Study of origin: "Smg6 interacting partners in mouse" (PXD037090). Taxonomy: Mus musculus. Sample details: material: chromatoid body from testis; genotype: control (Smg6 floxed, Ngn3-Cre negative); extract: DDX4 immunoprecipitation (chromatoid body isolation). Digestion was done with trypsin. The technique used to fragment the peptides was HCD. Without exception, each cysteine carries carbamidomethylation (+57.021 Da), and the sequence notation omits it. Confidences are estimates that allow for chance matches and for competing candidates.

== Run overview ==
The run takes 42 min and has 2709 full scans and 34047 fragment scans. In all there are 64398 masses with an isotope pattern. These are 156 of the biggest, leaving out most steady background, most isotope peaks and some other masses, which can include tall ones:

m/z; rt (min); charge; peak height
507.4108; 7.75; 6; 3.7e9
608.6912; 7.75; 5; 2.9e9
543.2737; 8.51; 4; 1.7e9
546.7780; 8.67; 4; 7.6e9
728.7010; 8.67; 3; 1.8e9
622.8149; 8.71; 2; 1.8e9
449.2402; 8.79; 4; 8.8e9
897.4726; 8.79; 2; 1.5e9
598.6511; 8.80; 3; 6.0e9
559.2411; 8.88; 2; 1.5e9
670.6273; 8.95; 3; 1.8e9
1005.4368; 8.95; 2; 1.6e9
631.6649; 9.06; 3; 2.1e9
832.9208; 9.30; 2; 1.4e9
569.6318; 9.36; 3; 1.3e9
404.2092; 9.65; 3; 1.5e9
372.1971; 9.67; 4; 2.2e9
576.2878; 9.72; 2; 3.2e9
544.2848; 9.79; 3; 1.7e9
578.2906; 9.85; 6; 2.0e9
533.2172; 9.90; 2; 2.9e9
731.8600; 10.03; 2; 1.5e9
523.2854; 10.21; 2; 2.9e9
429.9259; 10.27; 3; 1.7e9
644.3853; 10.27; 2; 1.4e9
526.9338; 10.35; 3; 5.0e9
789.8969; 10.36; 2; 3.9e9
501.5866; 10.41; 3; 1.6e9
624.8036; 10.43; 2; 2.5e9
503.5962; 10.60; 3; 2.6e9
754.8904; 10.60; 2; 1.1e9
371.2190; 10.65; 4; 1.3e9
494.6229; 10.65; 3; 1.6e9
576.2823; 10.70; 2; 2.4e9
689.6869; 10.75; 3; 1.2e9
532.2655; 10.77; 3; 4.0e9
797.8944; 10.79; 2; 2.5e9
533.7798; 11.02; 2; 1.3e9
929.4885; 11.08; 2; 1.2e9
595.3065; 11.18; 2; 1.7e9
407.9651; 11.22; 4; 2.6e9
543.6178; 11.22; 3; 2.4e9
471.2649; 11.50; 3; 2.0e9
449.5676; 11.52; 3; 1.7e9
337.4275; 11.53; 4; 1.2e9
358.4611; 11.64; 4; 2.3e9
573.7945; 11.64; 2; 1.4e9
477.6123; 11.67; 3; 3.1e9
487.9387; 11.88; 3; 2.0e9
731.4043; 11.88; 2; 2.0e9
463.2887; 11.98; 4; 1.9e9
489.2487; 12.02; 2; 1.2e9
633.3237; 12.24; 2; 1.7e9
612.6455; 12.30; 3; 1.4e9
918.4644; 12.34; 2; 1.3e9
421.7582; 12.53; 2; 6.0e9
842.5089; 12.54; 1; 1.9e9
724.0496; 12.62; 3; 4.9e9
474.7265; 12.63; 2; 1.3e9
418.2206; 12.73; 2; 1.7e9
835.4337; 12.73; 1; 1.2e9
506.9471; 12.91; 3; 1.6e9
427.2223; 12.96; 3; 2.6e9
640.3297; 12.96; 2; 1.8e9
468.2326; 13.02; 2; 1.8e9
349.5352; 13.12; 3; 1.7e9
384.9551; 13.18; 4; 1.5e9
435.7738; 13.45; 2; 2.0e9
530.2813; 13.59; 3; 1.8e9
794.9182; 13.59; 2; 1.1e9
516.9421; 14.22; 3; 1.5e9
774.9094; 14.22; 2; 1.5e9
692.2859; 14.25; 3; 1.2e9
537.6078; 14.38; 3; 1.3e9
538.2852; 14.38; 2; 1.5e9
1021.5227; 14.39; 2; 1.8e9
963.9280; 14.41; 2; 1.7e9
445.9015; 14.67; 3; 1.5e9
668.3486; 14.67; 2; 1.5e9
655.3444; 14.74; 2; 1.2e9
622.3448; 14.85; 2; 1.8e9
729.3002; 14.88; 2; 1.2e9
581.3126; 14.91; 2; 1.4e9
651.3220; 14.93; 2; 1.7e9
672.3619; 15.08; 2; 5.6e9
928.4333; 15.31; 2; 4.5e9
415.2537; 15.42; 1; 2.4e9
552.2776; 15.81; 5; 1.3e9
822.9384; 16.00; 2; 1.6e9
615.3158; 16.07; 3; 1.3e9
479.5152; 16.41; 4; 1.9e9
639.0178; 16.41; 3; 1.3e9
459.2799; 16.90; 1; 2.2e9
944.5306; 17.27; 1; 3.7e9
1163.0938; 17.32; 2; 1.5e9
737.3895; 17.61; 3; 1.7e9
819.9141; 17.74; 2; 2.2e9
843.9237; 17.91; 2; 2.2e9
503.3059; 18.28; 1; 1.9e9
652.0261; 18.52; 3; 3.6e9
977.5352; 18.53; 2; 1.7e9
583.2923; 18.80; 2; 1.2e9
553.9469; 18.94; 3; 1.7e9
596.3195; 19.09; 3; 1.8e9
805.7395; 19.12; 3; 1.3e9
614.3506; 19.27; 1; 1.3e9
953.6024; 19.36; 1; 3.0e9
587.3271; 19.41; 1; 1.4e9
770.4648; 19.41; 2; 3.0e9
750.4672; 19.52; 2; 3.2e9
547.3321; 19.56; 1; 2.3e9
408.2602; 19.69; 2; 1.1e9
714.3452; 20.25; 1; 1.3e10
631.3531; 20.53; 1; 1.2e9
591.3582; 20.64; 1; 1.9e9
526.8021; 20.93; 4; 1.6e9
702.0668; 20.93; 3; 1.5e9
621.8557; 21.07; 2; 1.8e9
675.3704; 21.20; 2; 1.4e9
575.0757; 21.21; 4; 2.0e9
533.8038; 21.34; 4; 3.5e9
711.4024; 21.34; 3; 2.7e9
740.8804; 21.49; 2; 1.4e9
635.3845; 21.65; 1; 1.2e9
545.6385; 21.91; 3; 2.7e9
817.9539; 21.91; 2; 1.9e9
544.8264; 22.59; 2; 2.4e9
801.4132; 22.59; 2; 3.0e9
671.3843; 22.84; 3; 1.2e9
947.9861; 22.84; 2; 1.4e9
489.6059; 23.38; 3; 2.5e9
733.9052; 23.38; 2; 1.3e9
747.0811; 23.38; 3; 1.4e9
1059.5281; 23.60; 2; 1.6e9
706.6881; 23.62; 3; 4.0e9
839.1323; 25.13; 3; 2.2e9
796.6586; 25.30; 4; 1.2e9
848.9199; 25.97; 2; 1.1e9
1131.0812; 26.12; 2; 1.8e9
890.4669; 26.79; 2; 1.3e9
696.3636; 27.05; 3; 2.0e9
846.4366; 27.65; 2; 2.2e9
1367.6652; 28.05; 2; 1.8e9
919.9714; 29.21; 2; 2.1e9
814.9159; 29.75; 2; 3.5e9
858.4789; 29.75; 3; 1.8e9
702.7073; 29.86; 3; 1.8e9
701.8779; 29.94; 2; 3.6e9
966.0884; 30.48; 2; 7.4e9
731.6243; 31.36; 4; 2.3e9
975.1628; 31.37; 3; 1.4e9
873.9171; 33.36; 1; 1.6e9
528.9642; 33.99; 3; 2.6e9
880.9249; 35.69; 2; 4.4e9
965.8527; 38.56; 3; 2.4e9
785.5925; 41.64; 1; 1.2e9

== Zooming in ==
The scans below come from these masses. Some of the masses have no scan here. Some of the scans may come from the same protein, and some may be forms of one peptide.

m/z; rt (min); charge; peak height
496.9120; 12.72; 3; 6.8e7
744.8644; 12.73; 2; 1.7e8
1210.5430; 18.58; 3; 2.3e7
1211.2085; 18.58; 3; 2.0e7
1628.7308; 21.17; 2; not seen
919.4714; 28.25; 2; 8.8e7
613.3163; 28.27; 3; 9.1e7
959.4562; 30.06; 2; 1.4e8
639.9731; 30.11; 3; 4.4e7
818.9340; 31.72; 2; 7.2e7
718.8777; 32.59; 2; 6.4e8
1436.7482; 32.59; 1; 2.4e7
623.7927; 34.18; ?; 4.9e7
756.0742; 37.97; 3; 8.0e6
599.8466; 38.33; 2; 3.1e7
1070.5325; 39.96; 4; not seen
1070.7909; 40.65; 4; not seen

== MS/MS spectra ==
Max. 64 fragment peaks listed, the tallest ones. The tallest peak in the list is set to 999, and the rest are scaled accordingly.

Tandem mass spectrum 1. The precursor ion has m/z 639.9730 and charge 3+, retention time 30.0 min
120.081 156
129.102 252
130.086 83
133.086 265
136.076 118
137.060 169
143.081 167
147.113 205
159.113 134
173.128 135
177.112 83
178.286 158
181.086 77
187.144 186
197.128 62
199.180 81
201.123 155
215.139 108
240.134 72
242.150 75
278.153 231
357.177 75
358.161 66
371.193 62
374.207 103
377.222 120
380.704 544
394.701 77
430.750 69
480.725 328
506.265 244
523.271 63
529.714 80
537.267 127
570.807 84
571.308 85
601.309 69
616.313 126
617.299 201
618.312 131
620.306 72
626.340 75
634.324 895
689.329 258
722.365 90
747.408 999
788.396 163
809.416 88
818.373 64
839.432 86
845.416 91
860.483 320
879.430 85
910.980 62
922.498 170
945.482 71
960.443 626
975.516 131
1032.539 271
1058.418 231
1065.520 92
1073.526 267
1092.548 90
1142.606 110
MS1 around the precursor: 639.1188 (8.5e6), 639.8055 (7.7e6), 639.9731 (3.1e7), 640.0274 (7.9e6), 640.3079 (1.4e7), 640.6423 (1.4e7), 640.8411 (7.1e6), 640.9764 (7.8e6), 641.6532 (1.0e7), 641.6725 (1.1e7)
Top hit: AAEKGYS[Phospho]VGDLLQEVMK (99%)
From: A-kinase anchor protein 4 (Akap4, Q60662)
Ion assignments: y6+ = 747.408; y5+ = 634.324; b10-H3PO4+ = 960.443; b10-H3PO4++ = 480.725; y9+ = 1032.539; b11-H3PO4+ = 1073.526; b7-H3PO4+ = 689.329; y1-H2O+ = 129.102; y4+ = 506.265; b10+ = 1058.418; y2+ = 278.153; y1+ = 147.113; y5-NH3+ = 617.299; b2+ = 143.081; b8-H3PO4+ = 788.396; y8+ = 975.516; b11-H3PO4++ = 537.267; y5-H2O+ = 616.313; y3+ = 377.222; immonium Y = 136.076; y6++ = 374.207; b9-H3PO4+ = 845.416; b14-H3PO4++ = 722.365; y15-H3PO4++ = 839.432; y1-NH3+ = 130.086; b10++ = 529.714; b8-H3PO4++ = 394.701; QEV internal = 357.177; LQ internal = 242.150; b6+ = 620.306; y7++ = 430.750; LQE internal = 371.193

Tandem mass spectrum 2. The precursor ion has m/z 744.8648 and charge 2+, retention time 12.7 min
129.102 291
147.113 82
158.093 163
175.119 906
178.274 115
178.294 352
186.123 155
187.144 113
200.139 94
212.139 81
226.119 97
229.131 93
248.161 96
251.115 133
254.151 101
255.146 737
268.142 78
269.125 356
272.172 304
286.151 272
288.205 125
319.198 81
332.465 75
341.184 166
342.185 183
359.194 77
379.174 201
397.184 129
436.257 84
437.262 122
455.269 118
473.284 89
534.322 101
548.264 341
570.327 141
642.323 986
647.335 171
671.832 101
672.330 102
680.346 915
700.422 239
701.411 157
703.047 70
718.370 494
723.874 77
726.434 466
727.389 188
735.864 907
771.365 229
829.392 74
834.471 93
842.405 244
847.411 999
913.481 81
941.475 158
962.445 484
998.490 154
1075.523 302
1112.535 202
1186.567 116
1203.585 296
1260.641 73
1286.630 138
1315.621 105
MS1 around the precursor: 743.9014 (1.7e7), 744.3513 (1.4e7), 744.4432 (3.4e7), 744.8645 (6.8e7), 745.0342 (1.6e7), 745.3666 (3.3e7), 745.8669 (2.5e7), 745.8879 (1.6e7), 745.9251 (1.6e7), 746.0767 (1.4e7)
Top hit: ERQLDEAVGNMAR (99%)
From: A-kinase anchor protein 4 (Akap4, Q60662)
Ion assignments: y8+ = 847.411; b5+ = 642.323; y12++ = 680.346; prec-H2O++ = 735.864; y1+ = 175.119; y7+ = 718.370; y9+ = 962.445; b2-NH3+ = 269.125; y5+ = 548.264; y10+ = 1075.523; y11+ = 1203.585; b2+ = 286.151; b7+ = 842.405; b6+ = 771.365; b10+ = 1112.535; y6+ = 647.335; y1-NH3+ = 158.093; b8+ = 941.475; b9+ = 998.490; b3-NH3+ = 397.184; y11-NH3+ = 1186.567; y12-NH3++ M+1 = 672.330; y12-NH3++ = 671.832; y2-NH3+ = 229.131; a8+ = 913.481; b2-H2O+ = 268.142; y8-H2O+ = 829.392

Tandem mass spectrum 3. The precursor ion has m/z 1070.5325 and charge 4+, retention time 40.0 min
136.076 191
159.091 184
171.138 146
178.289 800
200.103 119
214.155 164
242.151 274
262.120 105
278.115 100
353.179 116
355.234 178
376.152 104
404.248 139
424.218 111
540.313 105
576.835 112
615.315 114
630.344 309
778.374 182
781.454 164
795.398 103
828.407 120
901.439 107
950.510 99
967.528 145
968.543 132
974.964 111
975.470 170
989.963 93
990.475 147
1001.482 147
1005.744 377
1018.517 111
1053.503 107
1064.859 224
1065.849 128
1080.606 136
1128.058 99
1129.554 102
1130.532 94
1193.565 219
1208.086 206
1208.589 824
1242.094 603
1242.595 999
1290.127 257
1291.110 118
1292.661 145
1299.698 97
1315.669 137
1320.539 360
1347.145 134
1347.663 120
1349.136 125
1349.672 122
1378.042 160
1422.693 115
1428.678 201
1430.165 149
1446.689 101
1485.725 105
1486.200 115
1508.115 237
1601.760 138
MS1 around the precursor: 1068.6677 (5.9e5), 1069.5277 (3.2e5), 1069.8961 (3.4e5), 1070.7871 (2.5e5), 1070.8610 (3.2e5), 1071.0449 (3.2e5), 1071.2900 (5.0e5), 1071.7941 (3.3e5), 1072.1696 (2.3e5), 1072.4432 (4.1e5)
Top hit: [Gln->pyro-Glu]-QLQAVLQWIAASQFNVPM[Oxidation]LYFMGDDDGQLEKLPEVSAK (40%) or [Gln->pyro-Glu]-QLQAVLQW[Oxidation]IAASQFNVPMLYFMGDDDGQLEKLPEVSAK (15%) or anything else (45%)
Too few site-determining ions to place the modification firmly.
From: A-kinase anchor protein 4 (Akap4, Q60662), if the peptide is right
Ion assignments (top candidate): y6+ = 630.344; immonium Y = 136.076; immonium W = 159.091; y25++ = 1430.165; y4+ = 404.248; y24-H2O++ = 1347.663; y23-NH3++ = 1291.110; b3+ = 353.179; b4+ = 424.218; y26-NH3++ = 1485.725; b8+ = 950.510; y20++ = 1128.058; y18++ = 989.963

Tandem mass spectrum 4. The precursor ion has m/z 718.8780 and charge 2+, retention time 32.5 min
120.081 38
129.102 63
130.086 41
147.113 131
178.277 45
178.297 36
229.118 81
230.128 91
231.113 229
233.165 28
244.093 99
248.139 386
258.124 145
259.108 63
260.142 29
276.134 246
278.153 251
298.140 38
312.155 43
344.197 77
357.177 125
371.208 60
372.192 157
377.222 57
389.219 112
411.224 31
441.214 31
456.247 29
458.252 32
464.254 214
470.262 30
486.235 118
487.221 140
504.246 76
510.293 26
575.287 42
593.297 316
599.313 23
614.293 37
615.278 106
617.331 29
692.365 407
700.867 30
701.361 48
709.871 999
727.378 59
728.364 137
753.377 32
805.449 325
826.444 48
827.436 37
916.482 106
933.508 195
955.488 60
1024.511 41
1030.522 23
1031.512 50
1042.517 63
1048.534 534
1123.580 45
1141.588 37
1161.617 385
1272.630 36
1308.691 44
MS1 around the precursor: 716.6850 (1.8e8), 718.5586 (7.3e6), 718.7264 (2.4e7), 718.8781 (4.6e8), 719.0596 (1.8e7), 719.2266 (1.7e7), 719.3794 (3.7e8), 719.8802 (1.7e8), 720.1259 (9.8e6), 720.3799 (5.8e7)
Top hit: QFIDQLVESVMK (99%)
From: A-kinase anchor protein 4 (Akap4, Q60662)
Ion assignments: prec-H2O++ = 709.871; y9+ = 1048.534; y6+ = 692.365; a2+ = 248.139; y10+ = 1161.617; y7+ = 805.449; y5+ = 593.297; y2+ = 278.153; b2+ = 276.134; y4+ = 464.254; y8+ = 933.508; b3-NH3+ = 372.192; b2-H2O+ = 258.124; b4-NH3+ = 487.221; b6-NH3+ = 728.364; y1+ = 147.113; IDQ internal = 357.177; b4-H2O+ = 486.235; b3+ = 389.219; y8-NH3+ = 916.482; b5-NH3+ = 615.278; DQ internal = 244.093; ID internal = 229.118; b4+ = 504.246; y1-H2O+ = 129.102; b9-H2O+ = 1042.517; b2-NH3+ = 259.108; b8-H2O+ = 955.488; b3-H2O+ = 371.208; b6-H2O+ = 727.378; y3+ = 377.222; y9-NH3+ = 1031.512; b7-H2O+ = 826.444; y11+ = 1308.691; y5-H2O+ = 575.287; y1-NH3+ = 130.086; immonium F = 120.081; b10-H2O+ = 1141.588; b5-H2O+ = 614.293; b7-NH3+ = 827.436; b11-H2O+ = 1272.630; y8-H2O++ = 458.252; IDQL internal = 470.262; y2-H2O+ = 260.142; DQLV internal = 456.247; y9-H2O+ = 1030.522

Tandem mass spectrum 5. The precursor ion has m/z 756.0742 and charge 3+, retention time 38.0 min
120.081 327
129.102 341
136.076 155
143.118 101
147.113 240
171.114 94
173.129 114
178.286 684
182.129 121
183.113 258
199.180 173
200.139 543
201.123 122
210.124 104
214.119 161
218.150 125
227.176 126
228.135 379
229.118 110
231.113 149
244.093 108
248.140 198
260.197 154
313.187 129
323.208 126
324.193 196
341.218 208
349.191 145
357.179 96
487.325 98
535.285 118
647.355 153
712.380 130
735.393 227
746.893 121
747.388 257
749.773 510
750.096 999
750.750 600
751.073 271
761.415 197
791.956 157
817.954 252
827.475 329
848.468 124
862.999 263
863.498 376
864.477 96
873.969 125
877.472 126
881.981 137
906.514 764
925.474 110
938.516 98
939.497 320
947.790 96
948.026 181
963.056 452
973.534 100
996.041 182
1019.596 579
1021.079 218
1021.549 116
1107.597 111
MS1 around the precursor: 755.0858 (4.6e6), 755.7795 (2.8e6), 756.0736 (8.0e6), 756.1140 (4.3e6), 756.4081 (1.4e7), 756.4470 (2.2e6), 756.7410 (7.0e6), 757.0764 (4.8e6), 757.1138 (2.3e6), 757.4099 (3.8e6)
Top hit: QFIDQLVESVMKLCLIMAK (99%)
From: A-kinase anchor protein 4 (Akap4, Q60662)
Ion assignments: y2-H2O+ = 200.139; y1-H2O+ = 129.102; immonium F = 120.081; y16++ = 939.497; y14++ = 817.954; y1+ = 147.113; y6+ = 735.393; a2+ = 248.140; y13++ = 761.415; y17++ = 996.041; y11++ = 647.355; y3+ = 349.191; y15++ = 881.981; y2+ = 218.150; y7+ = 848.468; y2-NH3+ = 201.123; y9+ = 1107.597

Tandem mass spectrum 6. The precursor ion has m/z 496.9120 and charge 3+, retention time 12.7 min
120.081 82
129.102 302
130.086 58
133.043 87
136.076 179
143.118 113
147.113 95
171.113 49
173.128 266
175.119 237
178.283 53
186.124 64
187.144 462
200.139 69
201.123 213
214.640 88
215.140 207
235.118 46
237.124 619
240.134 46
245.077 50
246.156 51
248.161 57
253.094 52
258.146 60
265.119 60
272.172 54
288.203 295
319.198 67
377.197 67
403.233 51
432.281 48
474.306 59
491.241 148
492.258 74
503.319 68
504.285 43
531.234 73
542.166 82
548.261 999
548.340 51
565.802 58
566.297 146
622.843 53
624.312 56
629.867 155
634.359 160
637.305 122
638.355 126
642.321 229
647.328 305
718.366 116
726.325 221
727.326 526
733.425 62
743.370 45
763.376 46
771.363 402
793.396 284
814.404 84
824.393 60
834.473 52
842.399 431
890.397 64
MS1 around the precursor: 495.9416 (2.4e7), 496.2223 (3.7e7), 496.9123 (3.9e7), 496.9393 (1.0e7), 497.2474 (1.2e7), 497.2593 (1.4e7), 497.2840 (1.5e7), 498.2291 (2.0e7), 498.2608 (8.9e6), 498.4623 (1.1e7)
Same neutral mass as scan 2, at another charge and at about the same time. Recurring here: that scan's b5+, b6+, b7+, y1+, y5+, y6+ and y7+.
Top hit: ERQLDEAVGNMAR (99%)
From: A-kinase anchor protein 4 (Akap4, Q60662)
Ion assignments: y5+ = 548.261; b7+ = 842.399; b6+ = 771.363; y6+ = 647.328; y1+ = 175.119; b5+ = 642.321; y4+ = 491.241; y7+ = 718.366; a7+ = 814.404; y5-NH3+ = 531.234; y3+ = 377.197; b7-H2O+ = 824.393; b5-H2O+ = 624.312; y2+ = 246.156; a6+ = 743.370
Looks chimeric with: TLGKQQTVMAIATK (3+, m/z 497.28): y1+ = 147.113; b2+ = 215.140; y2+ = 248.161; y3+ = 319.198; y4+ = 432.281; y5+ = 503.319; y6+ = 634.359; y7+ = 733.425; y8+ = 834.473

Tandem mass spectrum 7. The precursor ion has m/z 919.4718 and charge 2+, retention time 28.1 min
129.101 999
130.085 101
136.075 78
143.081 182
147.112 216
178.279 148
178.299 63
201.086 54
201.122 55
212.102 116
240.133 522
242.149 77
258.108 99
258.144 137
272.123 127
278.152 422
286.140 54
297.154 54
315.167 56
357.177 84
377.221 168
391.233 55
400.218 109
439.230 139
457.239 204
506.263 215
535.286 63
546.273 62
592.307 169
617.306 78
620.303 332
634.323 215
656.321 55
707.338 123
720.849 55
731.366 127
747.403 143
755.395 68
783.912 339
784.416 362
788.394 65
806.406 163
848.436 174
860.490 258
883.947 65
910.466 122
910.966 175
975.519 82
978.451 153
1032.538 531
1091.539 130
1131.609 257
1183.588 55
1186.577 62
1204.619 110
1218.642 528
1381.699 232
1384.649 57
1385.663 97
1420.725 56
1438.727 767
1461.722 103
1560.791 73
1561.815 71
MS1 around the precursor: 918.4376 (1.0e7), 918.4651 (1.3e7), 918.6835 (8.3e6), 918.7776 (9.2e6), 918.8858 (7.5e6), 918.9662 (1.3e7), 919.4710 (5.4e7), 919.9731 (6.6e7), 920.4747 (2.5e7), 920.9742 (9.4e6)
Against scan 1, the neutral mass is about 79.97 Da lighter. Recurring here: scan 1's y1+, y2+, y3+, y4+, y5+, y6+, y8+ and y9+. Moved by the same mass: that scan's b10+ to 978.451.
Top hit: AAEKGYSVGDLLQEVMK (99%)
From: A-kinase anchor protein 4 (Akap4, Q60662)
Ion assignments: y1-H2O+ = 129.101; y13+ = 1438.727; y9+ = 1032.538; y11+ = 1218.642; EK-H2O internal = 240.133; y2+ = 278.152; y14++ M+1 = 784.416; y14++ = 783.912; b6+ = 620.303; y7+ = 860.490; y10+ = 1131.609; y12+ = 1381.699; y1+ = 147.112; y4+ = 506.263; y5+ = 634.323; b5+ = 457.239; b2+ = 143.081; prec-NH3++ = 910.966; y15++ = 848.436; a6+ = 592.307; y3+ = 377.221; b8+ = 806.406; b10+ = 978.451; y6+ = 747.403; b5-H2O+ = 439.230; EK internal = 258.144; b11+ = 1091.539; b14++ = 731.366; b3+ = 272.123; b7+ = 707.338; prec-H2O++ = 910.466; b12+ = 1204.619; b4+ = 400.218; b14+ = 1461.722; y1-NH3+ = 130.085; QE internal = 258.108; QEV internal = 357.177; y8+ = 975.519; immonium Y = 136.075; LQ internal = 242.149; b15+ = 1560.791; y16++ = 883.947; b8-H2O+ = 788.394; b11++ = 546.273; EKG internal = 315.167; y13-H2O+ = 1420.725; EKG-H2O internal = 297.154; GDL internal = 286.140; AE internal = 201.086

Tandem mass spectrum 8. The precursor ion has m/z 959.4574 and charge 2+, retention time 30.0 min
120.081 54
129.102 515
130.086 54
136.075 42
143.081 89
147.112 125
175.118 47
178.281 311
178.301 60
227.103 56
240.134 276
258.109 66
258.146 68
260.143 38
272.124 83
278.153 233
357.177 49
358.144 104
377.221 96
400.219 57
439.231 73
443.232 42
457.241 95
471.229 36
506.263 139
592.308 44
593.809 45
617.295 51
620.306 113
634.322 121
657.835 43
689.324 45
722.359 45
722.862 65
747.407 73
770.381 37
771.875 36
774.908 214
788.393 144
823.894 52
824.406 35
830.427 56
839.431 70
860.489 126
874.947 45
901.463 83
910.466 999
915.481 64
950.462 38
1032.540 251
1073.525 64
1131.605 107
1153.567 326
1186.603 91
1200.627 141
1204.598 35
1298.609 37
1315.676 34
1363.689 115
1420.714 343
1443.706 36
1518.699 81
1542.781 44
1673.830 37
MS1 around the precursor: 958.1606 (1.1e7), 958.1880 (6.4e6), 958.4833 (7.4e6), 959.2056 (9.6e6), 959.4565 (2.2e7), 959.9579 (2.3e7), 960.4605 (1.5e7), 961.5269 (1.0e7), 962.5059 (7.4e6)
Same neutral mass as scan 1, at another charge and at about the same time. Shared peaks include that scan's b6+, y1+, y2+, y3+, y4+, y5+, y6+ and y9+.
Top hit: AAEKGYS[Phospho]VGDLLQEVMK (99%)
From: A-kinase anchor protein 4 (Akap4, Q60662)
Ion assignments: prec-H3PO4++ = 910.466; y1-H2O+ = 129.102; y13-H3PO4+ = 1420.714; EK-H2O internal = 240.134; y9+ = 1032.540; y2+ = 278.153; y14-H3PO4++ = 774.908; b8-H3PO4+ = 788.393; y11-H3PO4+ = 1200.627; y4+ = 506.263; y7+ = 860.489; y1+ = 147.112; y5+ = 634.322; y12-H3PO4+ = 1363.689; b6+ = 620.306; y10+ = 1131.605; y3+ = 377.221; b5+ = 457.241; b12-H3PO4+ = 1186.603; b2+ = 143.081; b3+ = 272.124; y13+ = 1518.699; y6+ = 747.407; b5-H2O+ = 439.231; y15-H3PO4++ = 839.431; EK internal = 258.146; QE internal = 258.109; b14-H3PO4++ M+1 = 722.862; b11-H3PO4+ = 1073.525; b4+ = 400.219; y1-NH3+ = 130.086; y14++ = 823.894; y5-NH3+ = 617.295; QEV internal = 357.177; b7-H3PO4+ = 689.324; b12-H3PO4++ = 593.809; b14-H3PO4++ = 722.359; y16-H3PO4++ = 874.947; a6+ = 592.308; b15-H3PO4+ = 1542.781; b13-H3PO4++ = 657.835; immonium Y = 136.075; y2-H2O+ = 260.143; y11+ = 1298.609; b16-H3PO4+ = 1673.830; b14-H3PO4+ = 1443.706

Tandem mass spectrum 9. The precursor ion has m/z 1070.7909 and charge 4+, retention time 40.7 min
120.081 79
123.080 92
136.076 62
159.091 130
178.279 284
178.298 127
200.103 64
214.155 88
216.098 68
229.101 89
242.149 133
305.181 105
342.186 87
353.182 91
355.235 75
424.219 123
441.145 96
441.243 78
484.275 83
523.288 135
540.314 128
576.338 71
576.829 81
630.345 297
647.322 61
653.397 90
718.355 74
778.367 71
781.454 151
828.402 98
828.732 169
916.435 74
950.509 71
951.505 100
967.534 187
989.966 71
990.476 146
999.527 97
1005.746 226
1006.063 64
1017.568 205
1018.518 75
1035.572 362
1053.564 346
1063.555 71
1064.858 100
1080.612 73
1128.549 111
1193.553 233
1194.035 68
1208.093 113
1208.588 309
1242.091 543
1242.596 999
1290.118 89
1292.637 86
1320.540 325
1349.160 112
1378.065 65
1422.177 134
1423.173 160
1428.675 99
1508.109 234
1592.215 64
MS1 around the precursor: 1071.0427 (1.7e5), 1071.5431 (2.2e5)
Top hit: QLQAVLQWIAASQFNVPMLYFMGDDDGQLEKLPEVSAK (90%)
From: A-kinase anchor protein 4 (Akap4, Q60662)
Ion assignments: y22++ M+1 = 1242.596; y22++ = 1242.091; y6+ = 630.345; y21++ = 1193.553; b8+ = 967.534; y22+++ M+1 = 828.732; b7+ = 781.454; y18++ M+1 = 990.476; b5-NH3+ = 523.288; y25++ = 1422.177; b2+ = 242.149; immonium W = 159.091; b5+ = 540.314; b4-NH3+ = 424.219; y3+ = 305.181; y22+++ = 828.402; b3-NH3+ = 353.182; b6+ = 653.397; a2+ = 214.155; PML internal = 342.186; immonium F = 120.081; b4+ = 441.243; y17++ = 916.435; b9+ = 1080.612; y18++ = 989.966; b8-NH3+ = 950.509; immonium Y = 136.076

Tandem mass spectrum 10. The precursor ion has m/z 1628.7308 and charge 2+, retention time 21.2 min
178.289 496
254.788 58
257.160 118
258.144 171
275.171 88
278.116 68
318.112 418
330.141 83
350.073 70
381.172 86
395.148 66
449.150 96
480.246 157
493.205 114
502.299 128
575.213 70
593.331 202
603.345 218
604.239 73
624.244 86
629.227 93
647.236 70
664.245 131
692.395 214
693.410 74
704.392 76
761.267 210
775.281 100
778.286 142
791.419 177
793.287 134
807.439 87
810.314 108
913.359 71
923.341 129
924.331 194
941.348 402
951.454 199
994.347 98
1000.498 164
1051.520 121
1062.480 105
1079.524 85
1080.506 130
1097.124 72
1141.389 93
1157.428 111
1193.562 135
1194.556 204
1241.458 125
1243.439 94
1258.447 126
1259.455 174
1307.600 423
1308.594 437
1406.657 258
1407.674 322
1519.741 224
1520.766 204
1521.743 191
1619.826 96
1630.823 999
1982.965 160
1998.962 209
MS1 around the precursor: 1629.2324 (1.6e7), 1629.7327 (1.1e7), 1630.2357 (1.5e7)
Top hit: DAMMSQNYSETPGPEVIVNNQCSTTNLQK (99%)
From: A-kinase anchor protein 4 (Akap4, Q60662)
Ion assignments: y11+ M+1 = 1308.594; y11+ = 1307.600; b3+ = 318.112; b8+ = 941.348; y12+ = 1406.657; y13+ = 1519.741; y5+ = 603.345; b7-NH3+ = 761.267; y18+ = 1998.962; PGPEVI internal = 593.331; y8+ = 951.454; b8-NH3+ = 924.331; y7+ = 791.419; b11+ M+1 = 1259.455; y2-NH3+ = 258.144; PGPEV internal = 480.246; b7+ = 778.286; y10+ = 1193.562; b6+ = 664.245; b8-H2O+ = 923.341; y4+ = 502.299; b11+ = 1258.447; b11-NH3+ = 1241.458; y2-H2O+ = 257.160; SQNY internal = 493.205; b10+ = 1157.428; y9-NH3+ = 1062.480; b4+ = 449.150; y2+ = 275.171; y9+ = 1079.524; SQN internal = 330.141; y6+ = 704.392; a8+ = 913.359; NY internal = 278.116

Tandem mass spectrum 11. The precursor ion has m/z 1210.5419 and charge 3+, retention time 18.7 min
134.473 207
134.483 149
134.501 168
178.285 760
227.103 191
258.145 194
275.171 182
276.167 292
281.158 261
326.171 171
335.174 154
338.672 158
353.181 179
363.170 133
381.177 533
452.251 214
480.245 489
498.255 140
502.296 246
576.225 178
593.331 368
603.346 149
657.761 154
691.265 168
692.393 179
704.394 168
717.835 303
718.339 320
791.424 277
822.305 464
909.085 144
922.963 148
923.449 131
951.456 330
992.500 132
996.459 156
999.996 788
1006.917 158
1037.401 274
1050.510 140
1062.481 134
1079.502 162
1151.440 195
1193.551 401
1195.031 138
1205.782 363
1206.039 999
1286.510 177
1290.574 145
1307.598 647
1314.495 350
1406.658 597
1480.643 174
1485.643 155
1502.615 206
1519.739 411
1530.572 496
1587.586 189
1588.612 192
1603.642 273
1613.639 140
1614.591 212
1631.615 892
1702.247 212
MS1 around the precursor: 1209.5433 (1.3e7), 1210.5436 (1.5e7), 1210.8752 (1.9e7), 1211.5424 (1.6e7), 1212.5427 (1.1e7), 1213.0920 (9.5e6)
Compared with scan 10, this peptide measures about 373.16 Da heavier. Recurring here: that scan's y6+, y7+, y8+, y9+, y10+, y11+, y12+ and y13+. Shifted by that mass: scan 10's b3+ to 691.265 (b6+ here), b4+ to 822.305 (b7+ here), b6+ to 1037.401 (b9+ here), b7+ to 1151.440 (b10+ here), b8+ to 1314.495 (b11+ here).
Top hit: CGRDAMMSQNYSETPGPEVIVNNQCSTTNLQK (99%)
From: A-kinase anchor protein 4 (Akap4, Q60662)
Ion assignments: b14+ = 1631.615; y18++ = 999.996; y11+ = 1307.598; y12+ = 1406.658; PGPE internal = 381.177; b13+ = 1530.572; PGPEV internal = 480.245; b7+ = 822.305; y13+ = 1519.739; y10+ = 1193.551; PGPEVI internal = 593.331; b11+ = 1314.495; y8+ = 951.456; y7+ = 791.424; b9+ = 1037.401; y4+ = 502.296; b14-NH3+ = 1614.591; b10+ = 1151.440; y2-NH3+ = 258.145; PE internal = 227.103; y2+ = 275.171; TPGP internal = 353.181; b10++ = 576.225; a11+ = 1286.510; PEV internal = 326.171; y6+ = 704.394; b6+ = 691.265; y9+ = 1079.502; b11++ = 657.761; y5+ = 603.346; y16++ = 922.963; y11-NH3+ = 1290.574; b14-H2O+ = 1613.639; y19++ = 1050.510; y9-NH3+ = 1062.481

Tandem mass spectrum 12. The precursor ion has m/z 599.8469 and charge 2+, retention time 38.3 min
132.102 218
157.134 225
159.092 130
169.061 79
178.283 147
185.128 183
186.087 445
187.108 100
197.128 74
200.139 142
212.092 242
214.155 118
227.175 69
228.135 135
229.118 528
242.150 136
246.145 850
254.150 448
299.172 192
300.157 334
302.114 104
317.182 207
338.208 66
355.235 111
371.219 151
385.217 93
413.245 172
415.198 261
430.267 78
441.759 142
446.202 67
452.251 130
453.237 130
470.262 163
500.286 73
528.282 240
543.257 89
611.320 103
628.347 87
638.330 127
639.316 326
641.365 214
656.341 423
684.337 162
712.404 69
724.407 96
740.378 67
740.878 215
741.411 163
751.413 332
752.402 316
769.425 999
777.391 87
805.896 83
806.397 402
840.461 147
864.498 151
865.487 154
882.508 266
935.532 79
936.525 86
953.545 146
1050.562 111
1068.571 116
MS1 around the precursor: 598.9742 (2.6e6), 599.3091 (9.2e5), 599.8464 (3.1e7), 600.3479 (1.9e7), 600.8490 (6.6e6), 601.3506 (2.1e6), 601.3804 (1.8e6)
Top hit: QLLDWLLANL (99%)
From: A-kinase anchor protein 4 (Akap4, Q60662)
Ion assignments: b6+ = 769.425; y2+ = 246.145; y2-NH3+ = 229.118; AN internal = 186.087; b5+ = 656.341; y3-NH3+ = 300.157; b6-H2O+ = 751.413; b5-NH3+ = 639.316; b6-NH3+ = 752.402; b7+ = 882.508; LDW internal = 415.198; LLDW internal = 528.282; LA-CO internal = 157.134; y1+ = 132.102; y3+ = 317.182; y3-H2O+ = 299.172; LA internal = 185.128; b4+ = 470.262; b7-NH3+ = 865.487; b7-H2O+ = 864.498; b8+ = 953.545; b2+ = 242.150; y2-H2O+ = 228.135; immonium W = 159.092; b4-H2O+ = 452.251; b4-NH3+ = 453.237; b5-H2O+ = 638.330; a2+ = 214.155; b9-NH3+ = 1050.562; b3+ = 355.235; DW internal = 302.114; a5+ = 628.347; b8-NH3+ = 936.525; b8-H2O+ = 935.532; y4+ = 430.267; y6-NH3+ = 712.404; LL internal = 227.175; b3-NH3+ = 338.208

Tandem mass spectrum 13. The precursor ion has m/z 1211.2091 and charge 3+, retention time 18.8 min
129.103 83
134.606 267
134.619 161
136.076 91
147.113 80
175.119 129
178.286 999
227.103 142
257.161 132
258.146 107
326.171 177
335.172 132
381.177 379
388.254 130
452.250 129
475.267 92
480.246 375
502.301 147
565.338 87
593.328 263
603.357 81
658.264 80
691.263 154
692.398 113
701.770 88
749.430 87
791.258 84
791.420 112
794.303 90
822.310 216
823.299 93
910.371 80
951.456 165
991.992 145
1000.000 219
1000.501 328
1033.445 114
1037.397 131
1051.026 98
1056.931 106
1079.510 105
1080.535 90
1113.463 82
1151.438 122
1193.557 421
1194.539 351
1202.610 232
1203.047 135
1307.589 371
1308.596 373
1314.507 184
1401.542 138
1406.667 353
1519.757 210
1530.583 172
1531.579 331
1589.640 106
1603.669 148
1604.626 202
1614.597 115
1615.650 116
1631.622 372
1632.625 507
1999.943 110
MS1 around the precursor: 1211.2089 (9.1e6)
Top hit: CGRDAMMSQNYSETPGPEVIVNNQCSTTNLQK as its M+2 isotope (99%)
From: A-kinase anchor protein 4 (Akap4, Q60662)
Ion assignments: b14+ M+1 = 1632.625; y10+ = 1193.557; PGPE internal = 381.177; PGPEV internal = 480.246; y11+ M+1 = 1308.596; b14+ = 1631.622; y11+ = 1307.589; y12+ = 1406.667; b13+ M+1 = 1531.579; y18++ M+1 = 1000.501; PGPEVI internal = 593.328; y18++ = 1000.000; b7+ = 822.310; y13+ = 1519.757; b11+ = 1314.507; PEV internal = 326.171; b13+ = 1530.583; y8+ = 951.456; b6+ = 691.263; y4+ = 502.301; b12+ = 1401.542; y2-H2O+ = 257.161; b9+ = 1037.397; y3+ = 388.254; b10+ = 1151.438; b14-NH3+ = 1614.597; y7+ = 791.420; y2-NH3+ = 258.146; y9+ = 1079.510; immonium Y = 136.076; y1-H2O+ = 129.103; y5+ = 603.357; y1+ = 147.113

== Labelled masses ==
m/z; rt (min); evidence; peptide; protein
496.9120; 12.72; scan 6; ERQLDEAVGNMAR; Akap4
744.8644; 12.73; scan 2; ERQLDEAVGNMAR; Akap4
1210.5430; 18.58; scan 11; CGRDAMMSQNYSETPGPEVIVNNQCSTTNLQK; Akap4
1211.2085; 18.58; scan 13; CGRDAMMSQNYSETPGPEVIVNNQCSTTNLQK as its M+2 isotope; Akap4
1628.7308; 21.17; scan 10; DAMMSQNYSETPGPEVIVNNQCSTTNLQK; Akap4
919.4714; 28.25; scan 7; AAEKGYSVGDLLQEVMK; Akap4
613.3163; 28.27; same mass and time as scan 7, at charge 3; AAEKGYSVGDLLQEVMK; Akap4
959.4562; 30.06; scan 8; AAEKGYS[Phospho]VGDLLQEVMK; Akap4
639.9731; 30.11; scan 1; AAEKGYS[Phospho]VGDLLQEVMK; Akap4
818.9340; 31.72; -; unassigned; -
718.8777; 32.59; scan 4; QFIDQLVESVMK; Akap4
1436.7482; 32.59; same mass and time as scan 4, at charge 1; QFIDQLVESVMK; Akap4
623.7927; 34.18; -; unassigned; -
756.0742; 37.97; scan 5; QFIDQLVESVMKLCLIMAK; Akap4
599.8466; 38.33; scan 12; QLLDWLLANL; Akap4
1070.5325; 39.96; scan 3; [Gln->pyro-Glu]-QLQAVLQWIAASQFNVPM[Oxidation]LYFMGDDDGQLEKLPEVSAK (only a guess); Akap4, if the peptide is right
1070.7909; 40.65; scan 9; QLQAVLQWIAASQFNVPMLYFMGDDDGQLEKLPEVSAK; Akap4

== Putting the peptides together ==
- Scans 1, 2, 4, 5, 6, 7, 8, 9, 10, 11, 12 and 13: 8 peptides of A-kinase anchor protein 4 (Akap4, Q60662). These scans cover residues 694-712, 736-822, 826-838 and 840-849 of its 849 residues. Scan 3 may belong here too.